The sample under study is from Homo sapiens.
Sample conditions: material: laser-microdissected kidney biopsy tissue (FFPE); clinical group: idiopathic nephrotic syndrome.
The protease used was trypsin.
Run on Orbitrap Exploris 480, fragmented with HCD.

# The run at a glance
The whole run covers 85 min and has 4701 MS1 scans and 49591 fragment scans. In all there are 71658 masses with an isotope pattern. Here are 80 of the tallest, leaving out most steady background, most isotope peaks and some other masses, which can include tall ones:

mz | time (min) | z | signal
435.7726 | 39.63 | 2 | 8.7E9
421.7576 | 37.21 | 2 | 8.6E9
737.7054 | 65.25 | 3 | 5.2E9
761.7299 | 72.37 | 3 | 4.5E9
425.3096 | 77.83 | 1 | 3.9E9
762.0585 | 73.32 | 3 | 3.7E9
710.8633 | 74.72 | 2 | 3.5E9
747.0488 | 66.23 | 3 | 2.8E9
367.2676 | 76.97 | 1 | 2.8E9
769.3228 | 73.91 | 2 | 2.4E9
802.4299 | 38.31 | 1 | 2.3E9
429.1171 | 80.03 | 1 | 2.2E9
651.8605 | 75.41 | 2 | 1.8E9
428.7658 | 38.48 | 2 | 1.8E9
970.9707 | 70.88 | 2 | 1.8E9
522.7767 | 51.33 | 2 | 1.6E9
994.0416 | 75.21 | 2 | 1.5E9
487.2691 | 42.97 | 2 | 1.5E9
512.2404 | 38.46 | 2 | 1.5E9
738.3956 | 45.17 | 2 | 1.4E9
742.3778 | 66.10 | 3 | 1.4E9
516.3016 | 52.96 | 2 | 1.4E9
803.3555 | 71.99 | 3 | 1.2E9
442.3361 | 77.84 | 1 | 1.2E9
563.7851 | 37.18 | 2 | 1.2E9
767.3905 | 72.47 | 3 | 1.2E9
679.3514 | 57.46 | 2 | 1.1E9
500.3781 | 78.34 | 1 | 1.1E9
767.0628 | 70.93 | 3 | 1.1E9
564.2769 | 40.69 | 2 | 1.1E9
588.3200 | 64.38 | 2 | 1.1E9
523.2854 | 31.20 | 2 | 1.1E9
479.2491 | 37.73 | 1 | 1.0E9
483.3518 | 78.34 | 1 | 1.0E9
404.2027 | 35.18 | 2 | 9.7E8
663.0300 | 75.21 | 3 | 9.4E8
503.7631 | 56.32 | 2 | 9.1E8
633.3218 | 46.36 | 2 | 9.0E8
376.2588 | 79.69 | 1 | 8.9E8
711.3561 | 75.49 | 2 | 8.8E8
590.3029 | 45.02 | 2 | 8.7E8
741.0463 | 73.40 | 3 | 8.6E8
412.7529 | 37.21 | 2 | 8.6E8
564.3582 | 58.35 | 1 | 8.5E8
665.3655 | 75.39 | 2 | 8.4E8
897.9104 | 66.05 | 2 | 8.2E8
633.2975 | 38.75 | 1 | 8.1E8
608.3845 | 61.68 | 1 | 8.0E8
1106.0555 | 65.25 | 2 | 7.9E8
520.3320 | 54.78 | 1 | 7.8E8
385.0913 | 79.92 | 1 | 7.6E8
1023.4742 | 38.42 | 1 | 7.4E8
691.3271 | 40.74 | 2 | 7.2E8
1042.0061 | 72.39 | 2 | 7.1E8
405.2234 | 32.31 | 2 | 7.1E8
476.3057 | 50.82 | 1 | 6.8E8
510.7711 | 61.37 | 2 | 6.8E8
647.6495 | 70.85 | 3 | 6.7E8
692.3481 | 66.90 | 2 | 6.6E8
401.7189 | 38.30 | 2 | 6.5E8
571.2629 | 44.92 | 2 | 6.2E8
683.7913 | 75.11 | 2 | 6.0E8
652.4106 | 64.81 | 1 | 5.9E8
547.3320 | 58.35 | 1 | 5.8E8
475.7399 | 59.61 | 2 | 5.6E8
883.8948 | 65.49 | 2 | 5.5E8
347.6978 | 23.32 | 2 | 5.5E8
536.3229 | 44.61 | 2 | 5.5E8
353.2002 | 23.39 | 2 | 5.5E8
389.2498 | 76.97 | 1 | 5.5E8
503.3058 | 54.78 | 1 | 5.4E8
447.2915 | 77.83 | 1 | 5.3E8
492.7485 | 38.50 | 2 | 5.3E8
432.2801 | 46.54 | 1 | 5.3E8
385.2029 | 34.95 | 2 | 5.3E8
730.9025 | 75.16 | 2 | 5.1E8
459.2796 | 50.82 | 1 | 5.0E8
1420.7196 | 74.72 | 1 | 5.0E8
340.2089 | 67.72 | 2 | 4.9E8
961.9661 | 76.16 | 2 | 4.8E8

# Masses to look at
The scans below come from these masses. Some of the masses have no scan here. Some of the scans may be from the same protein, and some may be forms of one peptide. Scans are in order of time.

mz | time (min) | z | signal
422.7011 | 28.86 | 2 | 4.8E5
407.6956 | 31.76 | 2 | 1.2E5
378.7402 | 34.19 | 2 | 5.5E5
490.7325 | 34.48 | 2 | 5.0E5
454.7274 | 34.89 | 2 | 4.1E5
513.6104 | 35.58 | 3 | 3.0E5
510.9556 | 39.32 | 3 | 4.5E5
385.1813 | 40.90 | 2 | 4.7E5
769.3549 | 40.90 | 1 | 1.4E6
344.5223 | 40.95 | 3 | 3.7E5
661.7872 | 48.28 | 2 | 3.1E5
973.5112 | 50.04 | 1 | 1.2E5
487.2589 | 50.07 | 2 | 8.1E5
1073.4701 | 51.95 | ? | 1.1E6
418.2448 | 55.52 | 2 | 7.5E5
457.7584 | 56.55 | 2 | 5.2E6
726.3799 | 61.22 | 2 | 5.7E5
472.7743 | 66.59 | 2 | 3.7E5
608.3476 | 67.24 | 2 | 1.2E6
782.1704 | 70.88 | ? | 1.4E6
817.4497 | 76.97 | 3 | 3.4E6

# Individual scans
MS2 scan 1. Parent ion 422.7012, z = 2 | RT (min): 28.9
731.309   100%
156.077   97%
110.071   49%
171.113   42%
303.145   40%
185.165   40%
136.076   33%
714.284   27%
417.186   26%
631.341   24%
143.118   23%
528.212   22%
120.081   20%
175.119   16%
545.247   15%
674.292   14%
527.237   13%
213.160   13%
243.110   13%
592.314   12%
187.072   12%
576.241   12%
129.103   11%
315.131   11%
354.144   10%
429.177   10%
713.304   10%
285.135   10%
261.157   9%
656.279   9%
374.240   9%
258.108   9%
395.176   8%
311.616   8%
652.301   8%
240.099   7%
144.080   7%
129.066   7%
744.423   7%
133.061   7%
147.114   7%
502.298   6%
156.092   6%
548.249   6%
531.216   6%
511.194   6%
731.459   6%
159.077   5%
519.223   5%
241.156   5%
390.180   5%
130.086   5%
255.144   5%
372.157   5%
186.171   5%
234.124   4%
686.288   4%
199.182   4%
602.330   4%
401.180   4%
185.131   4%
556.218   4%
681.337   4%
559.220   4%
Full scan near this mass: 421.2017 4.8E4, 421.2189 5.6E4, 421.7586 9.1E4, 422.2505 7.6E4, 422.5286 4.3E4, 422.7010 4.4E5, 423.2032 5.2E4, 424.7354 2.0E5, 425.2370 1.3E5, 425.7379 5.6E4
Assignment: LGEQNFH
Reliability: 0.99
From: Collagen alpha-2(VI) chain (COL6A2, P12110)
Fragment matches: 731.31: y6, 156.08: y1, 110.07: imm. H, 171.11: b2, 303.15: y2, 714.28: y6-NH3, 417.19: y3, 143.12: a2, 120.08: imm. F, 545.25: y4, 674.29: y5, 527.24: y4-H2O, 243.11: internal-QN, 187.07: internal-GE, 315.13: internal-GEQ, 713.30: y6-H2O, 285.14: y2-H2O, 656.28: y5-H2O, 258.11: internal-EQ, 240.10: internal-EQ-H2O, 159.08: internal-GE-CO, 519.22: internal-EQNF, 390.18: internal-QNF

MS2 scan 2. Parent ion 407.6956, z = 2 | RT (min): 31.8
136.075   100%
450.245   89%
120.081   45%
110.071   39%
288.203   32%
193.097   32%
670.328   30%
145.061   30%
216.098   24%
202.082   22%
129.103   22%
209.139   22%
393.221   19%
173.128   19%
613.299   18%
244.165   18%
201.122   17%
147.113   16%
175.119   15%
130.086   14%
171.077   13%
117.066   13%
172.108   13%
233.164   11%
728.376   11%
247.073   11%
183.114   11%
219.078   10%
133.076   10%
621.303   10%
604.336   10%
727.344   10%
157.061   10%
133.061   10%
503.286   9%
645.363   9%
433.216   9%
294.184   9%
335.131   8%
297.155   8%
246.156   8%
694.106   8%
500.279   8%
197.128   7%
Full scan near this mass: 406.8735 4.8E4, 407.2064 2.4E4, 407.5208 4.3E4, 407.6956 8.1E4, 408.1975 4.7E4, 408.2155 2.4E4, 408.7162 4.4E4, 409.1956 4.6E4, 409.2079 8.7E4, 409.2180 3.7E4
Assignment: SGGYGFGR(me)
Reliability: 0.70
Next best: anything else [0.30]
From: Keratin, type II cytoskeletal 71 (KRT71, Q3SY84) (or a close relative), a common contaminant, if the peptide is right
Fragment matches: 136.08: imm. Y, 450.25: y4, 120.08: imm. F, 670.33: y6, 145.06: b2, 202.08: b3, 393.22: y3, 613.30: y5, 117.07: a2, 172.11: y1-NH3, 727.34: y7, 433.22: y4-NH3, 246.16: y2

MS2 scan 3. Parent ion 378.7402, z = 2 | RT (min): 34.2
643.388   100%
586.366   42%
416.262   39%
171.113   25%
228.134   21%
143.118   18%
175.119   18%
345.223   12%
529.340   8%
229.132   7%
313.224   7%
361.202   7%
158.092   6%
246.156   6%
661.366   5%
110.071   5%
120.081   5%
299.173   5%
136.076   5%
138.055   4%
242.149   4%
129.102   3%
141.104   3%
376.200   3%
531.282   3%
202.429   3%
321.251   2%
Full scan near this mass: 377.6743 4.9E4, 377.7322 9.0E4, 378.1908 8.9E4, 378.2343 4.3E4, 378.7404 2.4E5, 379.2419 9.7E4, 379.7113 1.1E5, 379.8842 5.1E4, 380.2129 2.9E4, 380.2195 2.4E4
Assignment: LGGLAVAR
Reliability: 0.99
From: Transgelin-2 (TAGLN2, P37802)
Fragment matches: 643.39: y7, 586.37: y6, 416.26: y4, 171.11: b2, 228.13: b3, 143.12: a2, 175.12: y1, 345.22: y3, 529.34: y5, 229.13: y2-NH3, 158.09: y1-NH3, 246.16: y2, 299.17: internal-GGLA, 242.15: internal-GLA

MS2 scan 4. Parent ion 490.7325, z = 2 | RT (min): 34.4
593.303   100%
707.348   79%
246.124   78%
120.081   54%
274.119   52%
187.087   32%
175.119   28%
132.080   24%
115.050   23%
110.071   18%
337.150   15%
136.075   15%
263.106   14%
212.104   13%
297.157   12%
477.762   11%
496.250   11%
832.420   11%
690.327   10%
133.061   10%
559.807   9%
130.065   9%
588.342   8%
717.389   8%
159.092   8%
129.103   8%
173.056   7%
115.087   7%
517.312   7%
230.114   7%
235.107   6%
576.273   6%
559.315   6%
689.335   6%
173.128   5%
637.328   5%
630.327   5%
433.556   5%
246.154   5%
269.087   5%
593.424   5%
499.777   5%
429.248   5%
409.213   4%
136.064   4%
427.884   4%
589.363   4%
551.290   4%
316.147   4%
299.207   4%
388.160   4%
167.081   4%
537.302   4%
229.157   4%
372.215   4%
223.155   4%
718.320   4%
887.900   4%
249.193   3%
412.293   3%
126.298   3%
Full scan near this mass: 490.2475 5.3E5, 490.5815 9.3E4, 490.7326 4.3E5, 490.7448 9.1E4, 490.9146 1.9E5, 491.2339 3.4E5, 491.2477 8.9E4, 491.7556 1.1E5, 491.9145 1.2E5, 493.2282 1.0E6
Assignment: SWNPSYAR
Reliability: 0.99
From: Lactadherin (MFGE8, Q08431)
Fragment matches: 593.30: y5, 707.35: y6, 246.12: a2, 274.12: b2, 175.12: y1, 136.08: imm. Y, 212.10: internal-NP, 297.16: y5 2+, 496.25: y4, 690.33: y6-NH3, 159.09: imm. W, 235.11: internal-YA, 576.27: y5-NH3, 689.34: y6-H2O, 246.15: y2, 409.21: y3, 388.16: b3

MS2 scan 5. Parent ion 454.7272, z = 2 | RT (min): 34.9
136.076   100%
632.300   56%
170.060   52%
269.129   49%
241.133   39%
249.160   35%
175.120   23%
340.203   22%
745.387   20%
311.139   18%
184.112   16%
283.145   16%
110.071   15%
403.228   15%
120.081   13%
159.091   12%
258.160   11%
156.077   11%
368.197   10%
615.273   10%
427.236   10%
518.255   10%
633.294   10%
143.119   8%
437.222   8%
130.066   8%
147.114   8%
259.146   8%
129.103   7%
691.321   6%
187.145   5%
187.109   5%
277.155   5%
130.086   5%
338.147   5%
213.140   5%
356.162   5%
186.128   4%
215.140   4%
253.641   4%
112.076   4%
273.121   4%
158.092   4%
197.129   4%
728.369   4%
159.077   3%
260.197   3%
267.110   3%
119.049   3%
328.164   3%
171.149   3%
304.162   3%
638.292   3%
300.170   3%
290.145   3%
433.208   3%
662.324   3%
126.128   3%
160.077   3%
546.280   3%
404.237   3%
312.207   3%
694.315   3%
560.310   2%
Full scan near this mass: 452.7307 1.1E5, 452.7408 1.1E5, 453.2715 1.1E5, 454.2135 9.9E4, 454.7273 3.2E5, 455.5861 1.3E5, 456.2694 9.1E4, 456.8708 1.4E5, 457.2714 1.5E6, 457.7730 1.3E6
Assignment: YLNDLDR
Reliability: 0.99
From: Guanine nucleotide-binding protein G(i) subunit alpha-3 (GNAI3, P08754) (or a close relative)
Fragment matches: 136.08: imm. Y, 632.30: y5, 249.16: a2, 175.12: y1, 745.39: y6, 403.23: y3, 615.27: y5-NH3, 518.26: y4, 259.15: b2-H2O, 277.16: b2, 273.12: y2-NH3, 158.09: y1-NH3, 728.37: y6-NH3, 290.15: y2

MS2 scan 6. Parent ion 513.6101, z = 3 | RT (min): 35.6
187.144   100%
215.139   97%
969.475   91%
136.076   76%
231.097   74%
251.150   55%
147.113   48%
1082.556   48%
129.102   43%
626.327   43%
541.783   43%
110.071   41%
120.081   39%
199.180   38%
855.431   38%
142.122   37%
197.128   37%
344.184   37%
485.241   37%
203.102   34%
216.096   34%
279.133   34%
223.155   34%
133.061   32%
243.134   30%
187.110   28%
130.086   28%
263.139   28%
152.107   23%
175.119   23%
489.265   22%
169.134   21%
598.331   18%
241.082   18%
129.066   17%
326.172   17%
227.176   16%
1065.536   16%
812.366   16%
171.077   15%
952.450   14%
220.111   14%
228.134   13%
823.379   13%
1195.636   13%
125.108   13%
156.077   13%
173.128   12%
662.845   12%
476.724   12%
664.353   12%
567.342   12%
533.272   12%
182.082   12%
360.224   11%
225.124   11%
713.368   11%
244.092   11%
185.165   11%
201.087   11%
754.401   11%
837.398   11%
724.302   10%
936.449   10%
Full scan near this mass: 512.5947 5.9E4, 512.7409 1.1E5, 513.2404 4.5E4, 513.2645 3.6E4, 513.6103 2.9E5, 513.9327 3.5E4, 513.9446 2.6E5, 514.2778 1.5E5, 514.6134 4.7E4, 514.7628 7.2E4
Assignment: LTEIINTQHENVK
Reliability: 0.99
From: Glycerol-3-phosphate dehydrogenase [NAD(+)], cytoplasmic (GPD1, P21695)
Fragment matches: 187.14: a2, 215.14: b2, 969.48: y8, 231.10: internal-TE, 147.11: y1, 1082.56: y9, 129.10: y1-H2O, 626.33: y5, 541.78: y9 2+, 110.07: imm. H, 199.18: internal-II-CO, 855.43: y7, 197.13: b2-H2O, 344.18: b3, 485.24: y8 2+, 203.10: internal-TE-CO, 216.10: internal-NT, 243.13: internal-EI, 130.09: y1-NH3, 489.27: y4, 598.33: y10 2+, 326.17: b3-H2O, 227.18: internal-II, 1065.54: y9-NH3, 952.45: y8-NH3, 228.13: internal-IN, 1195.64: y10, 662.85: y11 2+, 476.72: y8-NH3 2+, 533.27: y9-NH3 2+, 360.22: y3, 225.12: internal-EI-H2O, 713.37: y12 2+, 244.09: internal-EN

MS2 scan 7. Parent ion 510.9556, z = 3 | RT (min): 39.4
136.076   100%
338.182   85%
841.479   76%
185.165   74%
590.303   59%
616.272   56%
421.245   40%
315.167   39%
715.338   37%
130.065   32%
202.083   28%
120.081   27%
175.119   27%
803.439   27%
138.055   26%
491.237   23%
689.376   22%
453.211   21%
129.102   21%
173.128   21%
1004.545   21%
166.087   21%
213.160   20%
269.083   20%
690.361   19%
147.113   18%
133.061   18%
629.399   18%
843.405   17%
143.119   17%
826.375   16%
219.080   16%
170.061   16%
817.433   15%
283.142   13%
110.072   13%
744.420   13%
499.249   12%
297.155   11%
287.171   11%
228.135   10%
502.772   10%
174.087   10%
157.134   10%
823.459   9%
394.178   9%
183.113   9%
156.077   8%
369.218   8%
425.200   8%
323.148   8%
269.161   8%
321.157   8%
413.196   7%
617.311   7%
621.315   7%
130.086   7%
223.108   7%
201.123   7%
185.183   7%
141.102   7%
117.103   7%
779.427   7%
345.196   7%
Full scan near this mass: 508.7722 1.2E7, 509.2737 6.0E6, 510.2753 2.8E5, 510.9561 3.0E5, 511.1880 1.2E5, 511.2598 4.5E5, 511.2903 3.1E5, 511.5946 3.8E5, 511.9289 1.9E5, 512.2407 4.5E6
Assignment: LVNSLYPDGSK(me)PVK
Reliability: 0.35
Next best: anything else [0.65]
From: Transgelin (TAGLN, Q01995), if the peptide is right
Fragment matches: 136.08: imm. Y, 841.48: y8, 185.17: a2, 421.25: y8 2+, 315.17: internal-NSL, 129.10: y1-H2O, 1004.55: y9, 213.16: b2, 147.11: y1, 629.40: y6, 744.42: y7, 499.25: internal-PDGSK(me), 297.16: internal-NSL-H2O, 287.17: internal-GSK(me), 502.77: y9 2+, 823.46: y8-H2O, 269.16: internal-GSK(me)-H2O, 130.09: y1-NH3

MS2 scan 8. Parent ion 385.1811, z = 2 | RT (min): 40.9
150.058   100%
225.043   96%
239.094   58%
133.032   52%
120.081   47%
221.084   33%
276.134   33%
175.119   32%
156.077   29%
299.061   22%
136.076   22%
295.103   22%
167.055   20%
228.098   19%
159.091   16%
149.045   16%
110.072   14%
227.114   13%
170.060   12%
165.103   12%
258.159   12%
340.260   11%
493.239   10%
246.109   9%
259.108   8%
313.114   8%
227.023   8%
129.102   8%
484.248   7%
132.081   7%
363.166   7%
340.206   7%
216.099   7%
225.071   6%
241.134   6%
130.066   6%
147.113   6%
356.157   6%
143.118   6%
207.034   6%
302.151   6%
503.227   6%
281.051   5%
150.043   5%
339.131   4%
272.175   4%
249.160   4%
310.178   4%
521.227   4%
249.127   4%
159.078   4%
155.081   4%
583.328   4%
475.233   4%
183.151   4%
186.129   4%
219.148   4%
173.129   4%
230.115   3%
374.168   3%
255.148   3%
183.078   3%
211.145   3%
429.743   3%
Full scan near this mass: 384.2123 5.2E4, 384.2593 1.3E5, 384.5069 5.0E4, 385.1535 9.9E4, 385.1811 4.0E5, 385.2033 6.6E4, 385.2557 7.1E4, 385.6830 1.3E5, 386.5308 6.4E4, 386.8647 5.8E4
Assignment: FQSSAVM
Reliability: 0.85
Next best: anything else [0.15]
From: Histone H3.1 (H3C1, P68431) (or a close relative)
Fragment matches: 150.06: y1, 120.08: imm. F, 276.13: b2, 228.10: internal-SSA-H2O, 246.11: internal-SSA, 259.11: b2-NH3, 363.17: b3, 302.15: y3-H2O, 503.23: b5-H2O, 249.13: y2, 374.17: internal-QSSA

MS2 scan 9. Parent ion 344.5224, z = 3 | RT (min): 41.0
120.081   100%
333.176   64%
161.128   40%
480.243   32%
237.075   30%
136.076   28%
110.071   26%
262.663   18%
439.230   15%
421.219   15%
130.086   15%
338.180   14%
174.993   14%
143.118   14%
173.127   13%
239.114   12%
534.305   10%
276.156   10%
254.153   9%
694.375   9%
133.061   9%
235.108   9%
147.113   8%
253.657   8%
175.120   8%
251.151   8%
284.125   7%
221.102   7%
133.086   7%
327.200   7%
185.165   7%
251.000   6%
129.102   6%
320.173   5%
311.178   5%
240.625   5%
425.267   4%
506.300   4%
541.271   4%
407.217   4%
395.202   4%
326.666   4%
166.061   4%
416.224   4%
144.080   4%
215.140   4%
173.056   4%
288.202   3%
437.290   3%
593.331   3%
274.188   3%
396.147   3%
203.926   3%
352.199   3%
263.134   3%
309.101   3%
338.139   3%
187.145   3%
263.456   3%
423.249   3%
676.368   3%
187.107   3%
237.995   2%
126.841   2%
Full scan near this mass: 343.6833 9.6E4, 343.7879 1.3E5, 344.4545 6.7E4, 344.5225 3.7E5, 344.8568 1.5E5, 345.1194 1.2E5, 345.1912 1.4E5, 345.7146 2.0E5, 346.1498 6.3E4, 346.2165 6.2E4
Assignment: no peptide assigned

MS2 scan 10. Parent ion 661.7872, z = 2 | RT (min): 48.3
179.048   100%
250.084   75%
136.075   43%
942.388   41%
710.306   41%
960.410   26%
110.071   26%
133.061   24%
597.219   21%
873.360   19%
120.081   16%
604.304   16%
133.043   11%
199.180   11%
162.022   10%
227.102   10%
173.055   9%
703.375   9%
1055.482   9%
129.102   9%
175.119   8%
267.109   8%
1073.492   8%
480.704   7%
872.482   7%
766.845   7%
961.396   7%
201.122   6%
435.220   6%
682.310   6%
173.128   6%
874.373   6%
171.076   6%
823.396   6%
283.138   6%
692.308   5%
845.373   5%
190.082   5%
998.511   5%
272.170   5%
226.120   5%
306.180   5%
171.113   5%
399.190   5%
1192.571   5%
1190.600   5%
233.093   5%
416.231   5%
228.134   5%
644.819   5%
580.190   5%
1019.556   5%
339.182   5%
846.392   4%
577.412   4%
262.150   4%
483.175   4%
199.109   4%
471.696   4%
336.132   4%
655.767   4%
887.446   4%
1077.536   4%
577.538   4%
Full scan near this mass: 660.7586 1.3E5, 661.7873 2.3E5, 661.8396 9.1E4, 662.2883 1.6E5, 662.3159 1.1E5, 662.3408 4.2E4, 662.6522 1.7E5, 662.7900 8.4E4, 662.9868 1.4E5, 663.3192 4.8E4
Assignment: HESENLYSIAC(cam)
Reliability: 0.99
From: Collagen alpha-2(VI) chain (COL6A2, P12110)
Fragment matches: 179.05: y1, 250.08: y2, 136.08: imm. Y, 942.39: b8-H2O, 710.31: b6, 960.41: b8, 110.07: imm. H, 597.22: b5, 873.36: b7, 133.04: imm. C(cam), 1055.48: b9-H2O, 267.11: b2, 1073.49: b9, 480.70: b8 2+, 201.12: internal-SI, 435.22: internal-YSIA, 682.31: a6, 173.13: internal-SI-CO, 692.31: b6-H2O, 845.37: a7, 228.13: internal-NL, 580.19: b5-NH3, 483.18: b4, 471.70: b8-H2O 2+, 336.13: b3-H2O

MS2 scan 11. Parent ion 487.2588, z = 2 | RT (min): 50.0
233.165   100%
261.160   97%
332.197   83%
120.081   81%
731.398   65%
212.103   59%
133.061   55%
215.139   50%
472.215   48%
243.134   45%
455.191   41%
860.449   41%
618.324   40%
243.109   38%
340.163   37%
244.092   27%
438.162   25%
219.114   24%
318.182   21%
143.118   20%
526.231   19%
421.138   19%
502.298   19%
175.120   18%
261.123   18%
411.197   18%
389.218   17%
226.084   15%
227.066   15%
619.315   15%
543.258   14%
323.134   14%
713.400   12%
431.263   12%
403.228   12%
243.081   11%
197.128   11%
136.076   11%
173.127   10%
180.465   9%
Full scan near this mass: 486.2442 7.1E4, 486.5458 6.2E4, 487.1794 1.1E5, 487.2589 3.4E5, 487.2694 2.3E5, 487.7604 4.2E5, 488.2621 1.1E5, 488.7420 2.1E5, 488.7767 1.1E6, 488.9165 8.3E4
Assignment: LFAVAPNQN
Reliability: 0.99
From: Collagen alpha-2(VI) chain (COL6A2, P12110)
Fragment matches: 233.17: a2, 261.16: b2, 332.20: b3, 120.08: imm. F, 212.10: internal-PN, 133.06: y1, 472.22: y4, 455.19: y4-NH3, 243.11: y2-H2O, 340.16: internal-PNQ, 244.09: y2-NH3, 219.11: internal-FA, 318.18: internal-FAV, 526.23: y5-NH3, 502.30: b5, 261.12: y2, 411.20: internal-APNQ, 389.22: internal-FAVA, 543.26: y5, 713.40: b7, 431.26: b4

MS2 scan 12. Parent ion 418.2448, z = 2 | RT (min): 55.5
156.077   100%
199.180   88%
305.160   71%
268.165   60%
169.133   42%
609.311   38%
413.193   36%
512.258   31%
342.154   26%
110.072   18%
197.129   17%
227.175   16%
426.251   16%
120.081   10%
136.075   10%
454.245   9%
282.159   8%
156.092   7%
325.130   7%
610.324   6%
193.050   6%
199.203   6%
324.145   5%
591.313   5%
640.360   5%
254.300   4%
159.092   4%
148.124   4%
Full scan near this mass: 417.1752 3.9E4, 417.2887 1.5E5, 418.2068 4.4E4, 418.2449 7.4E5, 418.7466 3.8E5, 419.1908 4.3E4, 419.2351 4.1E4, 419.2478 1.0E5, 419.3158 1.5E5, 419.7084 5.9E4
Assignment: ILPVAWH
Reliability: 0.99
From: Lactadherin (MFGE8, Q08431)
Fragment matches: 156.08: y1, 199.18: a2, 305.16: y5 2+, 268.17: internal-PVA, 169.13: internal-PV-CO, 609.31: y5, 413.19: y3, 512.26: y4, 342.15: y2, 110.07: imm. H, 197.13: internal-PV, 227.18: b2, 454.25: internal-PVAW, 324.15: y2-H2O, 159.09: imm. W

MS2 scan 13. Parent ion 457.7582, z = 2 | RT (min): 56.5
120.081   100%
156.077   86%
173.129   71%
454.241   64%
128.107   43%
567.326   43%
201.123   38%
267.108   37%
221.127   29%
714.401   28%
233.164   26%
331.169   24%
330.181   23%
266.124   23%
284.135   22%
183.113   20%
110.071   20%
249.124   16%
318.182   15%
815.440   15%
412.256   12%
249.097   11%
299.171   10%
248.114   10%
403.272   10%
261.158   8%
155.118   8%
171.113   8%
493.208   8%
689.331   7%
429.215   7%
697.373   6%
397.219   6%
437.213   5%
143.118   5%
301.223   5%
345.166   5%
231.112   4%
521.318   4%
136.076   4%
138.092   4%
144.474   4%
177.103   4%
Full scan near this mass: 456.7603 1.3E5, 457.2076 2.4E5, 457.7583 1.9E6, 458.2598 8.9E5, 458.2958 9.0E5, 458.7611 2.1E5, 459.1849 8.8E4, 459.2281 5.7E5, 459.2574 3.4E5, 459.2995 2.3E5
Assignment: VTFLGLQH
Reliability: 0.99
From: Lactadherin (MFGE8, Q08431)
Fragment matches: 120.08: imm. F, 156.08: y1, 173.13: a2, 454.24: y4, 567.33: y5, 201.12: b2, 267.11: y2-NH3, 221.13: internal-TF-CO, 233.16: internal-FL-CO, 330.18: b3-H2O, 266.12: y2-H2O, 284.14: y2, 183.11: b2-H2O, 110.07: imm. H, 249.12: internal-TF, 318.18: internal-FLG, 815.44: y7, 412.26: internal-LGLQ, 299.17: internal-GLQ, 261.16: internal-FL, 171.11: internal-LG, 697.37: y6-NH3, 397.22: y3, 437.21: y4-NH3, 143.12: internal-LG-CO, 231.11: internal-TF-H2O

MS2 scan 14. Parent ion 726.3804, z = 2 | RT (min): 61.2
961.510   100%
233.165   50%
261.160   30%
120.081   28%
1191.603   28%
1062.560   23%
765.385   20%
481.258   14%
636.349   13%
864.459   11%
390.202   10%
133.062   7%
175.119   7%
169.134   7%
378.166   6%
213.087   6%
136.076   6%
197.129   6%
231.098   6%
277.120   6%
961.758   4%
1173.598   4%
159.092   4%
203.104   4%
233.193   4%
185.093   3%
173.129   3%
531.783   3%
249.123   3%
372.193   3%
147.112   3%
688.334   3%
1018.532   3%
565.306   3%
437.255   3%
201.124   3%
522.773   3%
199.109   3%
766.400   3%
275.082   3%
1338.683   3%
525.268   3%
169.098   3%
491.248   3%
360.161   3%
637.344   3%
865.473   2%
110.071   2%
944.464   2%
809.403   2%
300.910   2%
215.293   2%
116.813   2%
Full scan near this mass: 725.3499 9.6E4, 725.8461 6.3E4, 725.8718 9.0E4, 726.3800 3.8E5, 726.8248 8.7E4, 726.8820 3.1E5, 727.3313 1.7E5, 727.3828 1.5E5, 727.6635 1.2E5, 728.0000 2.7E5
Assignment: LFETPVEAQYVR
Reliability: 0.99
From: Lactadherin (MFGE8, Q08431)
Fragment matches: 961.51: y8, 233.17: a2, 261.16: b2, 120.08: imm. F, 1191.60: y10, 1062.56: y9, 765.39: y6, 481.26: y8 2+, 636.35: y5, 864.46: y7, 390.20: b3, 175.12: y1, 169.13: internal-PV-CO, 378.17: internal-FET, 213.09: internal-ET-H2O, 136.08: imm. Y, 197.13: internal-PV, 231.10: internal-ET, 277.12: internal-FE, 1173.60: y10-H2O, 203.10: internal-ET-CO, 531.78: y9 2+, 249.12: internal-FE-CO, 372.19: b3-H2O, 688.33: internal-PVEAQY, 565.31: y4, 437.26: y3, 522.77: y9-H2O 2+, 199.11: internal-TP, 1338.68: y11, 525.27: internal-PVEAQ, 491.25: b4

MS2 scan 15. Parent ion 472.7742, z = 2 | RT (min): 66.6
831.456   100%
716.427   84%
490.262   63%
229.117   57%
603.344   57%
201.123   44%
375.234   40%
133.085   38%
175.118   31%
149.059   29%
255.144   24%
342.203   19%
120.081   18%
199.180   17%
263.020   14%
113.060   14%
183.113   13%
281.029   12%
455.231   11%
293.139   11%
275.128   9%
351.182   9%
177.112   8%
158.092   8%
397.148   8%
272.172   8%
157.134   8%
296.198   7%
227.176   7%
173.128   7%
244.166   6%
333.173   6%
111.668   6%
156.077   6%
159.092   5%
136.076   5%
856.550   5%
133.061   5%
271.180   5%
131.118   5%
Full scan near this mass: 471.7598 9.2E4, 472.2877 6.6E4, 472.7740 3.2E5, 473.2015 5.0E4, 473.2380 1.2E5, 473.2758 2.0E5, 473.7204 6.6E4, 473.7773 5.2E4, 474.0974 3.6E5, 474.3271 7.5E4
Assignment: IDLDLLSR
Reliability: 0.85
Next best: IDLLDLSR [0.10]
The order of two neighbouring residues is in doubt.
From: AF4/FMR2 family member 2 (AFF2, P51816)
Fragment matches, taking the likeliest candidate: 831.46: y7, 716.43: y6, 229.12: b2, 603.34: y5, 201.12: a2, 375.23: y3, 175.12: y1, 342.20: b3, 199.18: internal-LL-CO, 158.09: y1-NH3, 227.18: internal-LL

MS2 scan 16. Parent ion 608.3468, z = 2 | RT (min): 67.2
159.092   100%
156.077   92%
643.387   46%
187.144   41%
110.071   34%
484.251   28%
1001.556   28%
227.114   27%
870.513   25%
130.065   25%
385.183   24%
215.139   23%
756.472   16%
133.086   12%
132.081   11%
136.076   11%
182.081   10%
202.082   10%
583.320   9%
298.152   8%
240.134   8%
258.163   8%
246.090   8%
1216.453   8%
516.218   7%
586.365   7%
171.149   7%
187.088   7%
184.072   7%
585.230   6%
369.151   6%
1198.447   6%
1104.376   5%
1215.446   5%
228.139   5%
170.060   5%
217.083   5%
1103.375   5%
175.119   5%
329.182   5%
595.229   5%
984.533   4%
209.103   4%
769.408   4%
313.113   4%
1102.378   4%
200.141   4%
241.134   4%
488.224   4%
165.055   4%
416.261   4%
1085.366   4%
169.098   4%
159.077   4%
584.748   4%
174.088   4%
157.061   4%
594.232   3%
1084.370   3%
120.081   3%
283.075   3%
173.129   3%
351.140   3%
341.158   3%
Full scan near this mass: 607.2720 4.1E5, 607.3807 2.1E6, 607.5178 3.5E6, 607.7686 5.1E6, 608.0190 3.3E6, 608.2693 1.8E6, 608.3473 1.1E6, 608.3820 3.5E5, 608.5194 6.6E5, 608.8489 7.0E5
Relative to scan 3, the neutral mass is about 459.21 Da heavier. The peaks in common include that scan's y1, y4, y6 and y7.
Assignment: TLMNLGGLAVAR
Reliability: 0.99
From: Transgelin-2 (TAGLN2, P37802)
Fragment matches: 643.39: y7, 187.14: a2, 1001.56: y10, 870.51: y9, 215.14: b2, 756.47: y8, 586.37: y6, 175.12: y1, 984.53: y10-NH3, 416.26: y4

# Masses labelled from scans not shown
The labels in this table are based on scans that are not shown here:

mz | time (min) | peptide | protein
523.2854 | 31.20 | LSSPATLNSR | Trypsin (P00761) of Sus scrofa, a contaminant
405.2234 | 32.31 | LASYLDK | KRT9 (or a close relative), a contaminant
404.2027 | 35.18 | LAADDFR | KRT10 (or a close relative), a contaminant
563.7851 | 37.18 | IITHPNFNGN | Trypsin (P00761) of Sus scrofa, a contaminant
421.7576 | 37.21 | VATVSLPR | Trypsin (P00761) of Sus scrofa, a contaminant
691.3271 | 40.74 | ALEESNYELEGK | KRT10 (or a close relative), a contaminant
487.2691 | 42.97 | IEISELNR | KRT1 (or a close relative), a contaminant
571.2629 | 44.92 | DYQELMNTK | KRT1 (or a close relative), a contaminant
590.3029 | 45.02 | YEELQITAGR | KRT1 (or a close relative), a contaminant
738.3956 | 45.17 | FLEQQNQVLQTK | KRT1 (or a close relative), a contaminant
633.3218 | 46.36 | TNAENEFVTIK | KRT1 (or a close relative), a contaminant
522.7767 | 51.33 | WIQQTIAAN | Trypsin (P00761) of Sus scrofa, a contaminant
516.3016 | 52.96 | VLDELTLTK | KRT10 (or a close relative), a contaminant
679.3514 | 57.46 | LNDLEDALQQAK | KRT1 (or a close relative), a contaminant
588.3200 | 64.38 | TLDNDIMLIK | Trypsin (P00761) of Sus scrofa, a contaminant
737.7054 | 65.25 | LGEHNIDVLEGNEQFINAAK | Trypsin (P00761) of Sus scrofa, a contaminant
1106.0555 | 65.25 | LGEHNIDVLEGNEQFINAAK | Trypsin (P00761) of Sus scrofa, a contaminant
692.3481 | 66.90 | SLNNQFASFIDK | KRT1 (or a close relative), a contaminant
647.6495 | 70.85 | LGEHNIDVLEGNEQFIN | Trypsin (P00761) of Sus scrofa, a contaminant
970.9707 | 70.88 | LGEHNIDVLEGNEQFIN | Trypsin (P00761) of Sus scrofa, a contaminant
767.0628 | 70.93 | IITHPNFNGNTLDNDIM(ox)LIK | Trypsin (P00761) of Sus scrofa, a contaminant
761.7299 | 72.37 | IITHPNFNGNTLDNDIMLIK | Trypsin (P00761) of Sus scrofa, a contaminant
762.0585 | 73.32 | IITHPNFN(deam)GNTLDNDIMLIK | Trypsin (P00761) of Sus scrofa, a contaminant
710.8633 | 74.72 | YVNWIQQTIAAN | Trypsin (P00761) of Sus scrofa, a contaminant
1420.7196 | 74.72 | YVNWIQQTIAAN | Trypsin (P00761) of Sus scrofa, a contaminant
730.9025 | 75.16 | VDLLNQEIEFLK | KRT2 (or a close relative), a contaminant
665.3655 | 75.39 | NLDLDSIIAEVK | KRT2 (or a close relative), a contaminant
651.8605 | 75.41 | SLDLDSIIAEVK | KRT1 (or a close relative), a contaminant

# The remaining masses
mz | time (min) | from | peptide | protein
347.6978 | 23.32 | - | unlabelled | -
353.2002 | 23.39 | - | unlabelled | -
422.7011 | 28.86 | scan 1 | LGEQNFH | COL6A2
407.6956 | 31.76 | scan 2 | SGGYGFGR(me) (uncertain) | KRT71 (or a close relative), a contaminant, if the peptide is right
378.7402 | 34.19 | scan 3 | LGGLAVAR | TAGLN2
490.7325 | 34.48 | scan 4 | SWNPSYAR | MFGE8
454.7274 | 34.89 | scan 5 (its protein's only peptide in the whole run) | YLNDLDR | GNAI3 (or a close relative) (rests on one peptide)
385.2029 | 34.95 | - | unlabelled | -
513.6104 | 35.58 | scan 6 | LTEIINTQHENVK | GPD1
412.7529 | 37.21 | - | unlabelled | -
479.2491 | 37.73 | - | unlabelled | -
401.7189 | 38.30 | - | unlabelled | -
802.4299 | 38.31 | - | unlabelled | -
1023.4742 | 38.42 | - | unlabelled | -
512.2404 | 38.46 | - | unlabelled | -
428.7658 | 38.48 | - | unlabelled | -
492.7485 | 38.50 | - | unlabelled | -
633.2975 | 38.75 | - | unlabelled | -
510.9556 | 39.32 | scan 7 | LVNSLYPDGSK(me)PVK (only a guess) | TAGLN, if the peptide is right
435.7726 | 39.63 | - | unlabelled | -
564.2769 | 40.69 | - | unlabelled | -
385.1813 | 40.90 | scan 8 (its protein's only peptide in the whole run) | FQSSAVM | H3C1 (or a close relative) (rests on one peptide)
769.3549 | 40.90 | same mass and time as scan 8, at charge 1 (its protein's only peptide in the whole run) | FQSSAVM | H3C1 (or a close relative) (rests on one peptide)
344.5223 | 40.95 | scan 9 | unlabelled | -
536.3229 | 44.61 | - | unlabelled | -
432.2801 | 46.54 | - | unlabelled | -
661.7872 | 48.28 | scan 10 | HESENLYSIAC(cam) | COL6A2
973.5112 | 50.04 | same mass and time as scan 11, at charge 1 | LFAVAPNQN | COL6A2
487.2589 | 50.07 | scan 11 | LFAVAPNQN | COL6A2
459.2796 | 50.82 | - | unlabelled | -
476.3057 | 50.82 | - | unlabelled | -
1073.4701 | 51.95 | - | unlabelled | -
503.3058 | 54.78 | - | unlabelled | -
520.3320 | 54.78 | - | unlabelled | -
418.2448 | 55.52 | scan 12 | ILPVAWH | MFGE8
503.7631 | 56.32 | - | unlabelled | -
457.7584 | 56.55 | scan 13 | VTFLGLQH | MFGE8
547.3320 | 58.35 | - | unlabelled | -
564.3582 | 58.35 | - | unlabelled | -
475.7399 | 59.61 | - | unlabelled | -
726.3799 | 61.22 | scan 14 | LFETPVEAQYVR | MFGE8
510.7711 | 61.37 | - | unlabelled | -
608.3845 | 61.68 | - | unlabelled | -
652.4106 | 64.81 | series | probably an ethoxylated polymer, one of a series 44.026 Da apart in neutral mass | -
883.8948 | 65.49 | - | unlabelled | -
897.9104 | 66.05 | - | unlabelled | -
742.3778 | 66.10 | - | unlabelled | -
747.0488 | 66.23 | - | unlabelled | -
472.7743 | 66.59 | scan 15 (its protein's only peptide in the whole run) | IDLDLLSR | AFF2 (rests on one peptide)
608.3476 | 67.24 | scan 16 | TLMNLGGLAVAR | TAGLN2
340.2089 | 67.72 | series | probably an ethoxylated polymer, one of a series 44.026 Da apart in neutral mass | -
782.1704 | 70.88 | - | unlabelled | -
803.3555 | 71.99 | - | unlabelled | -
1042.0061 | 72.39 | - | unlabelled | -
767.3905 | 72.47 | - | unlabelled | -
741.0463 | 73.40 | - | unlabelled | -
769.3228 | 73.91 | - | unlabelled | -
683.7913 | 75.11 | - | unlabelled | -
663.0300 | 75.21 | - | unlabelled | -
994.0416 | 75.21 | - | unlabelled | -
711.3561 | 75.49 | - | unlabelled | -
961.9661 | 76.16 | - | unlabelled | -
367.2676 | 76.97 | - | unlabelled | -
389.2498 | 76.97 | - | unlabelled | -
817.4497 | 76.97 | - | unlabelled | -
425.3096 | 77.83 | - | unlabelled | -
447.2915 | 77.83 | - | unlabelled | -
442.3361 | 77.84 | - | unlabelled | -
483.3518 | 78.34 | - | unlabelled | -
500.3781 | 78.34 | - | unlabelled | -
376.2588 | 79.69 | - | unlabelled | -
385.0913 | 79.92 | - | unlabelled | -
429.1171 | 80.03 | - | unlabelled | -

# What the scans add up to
- Scans 1, 10 and 11: 3 peptides of Collagen alpha-2(VI) chain (COL6A2, P12110). These scans cover residues 187-195, 767-777 and 844-850 of its 1019 residues.
- Scans 3 and 16: 2 peptides of Transgelin-2 (TAGLN2, P37802). These scans cover residues 128-139 of its 199 residues.
- Scans 4, 12, 13 and 14: 4 peptides of Lactadherin (MFGE8, Q08431). These scans cover residues 93-100, 195-206, 261-268 and 369-375 of its 387 residues.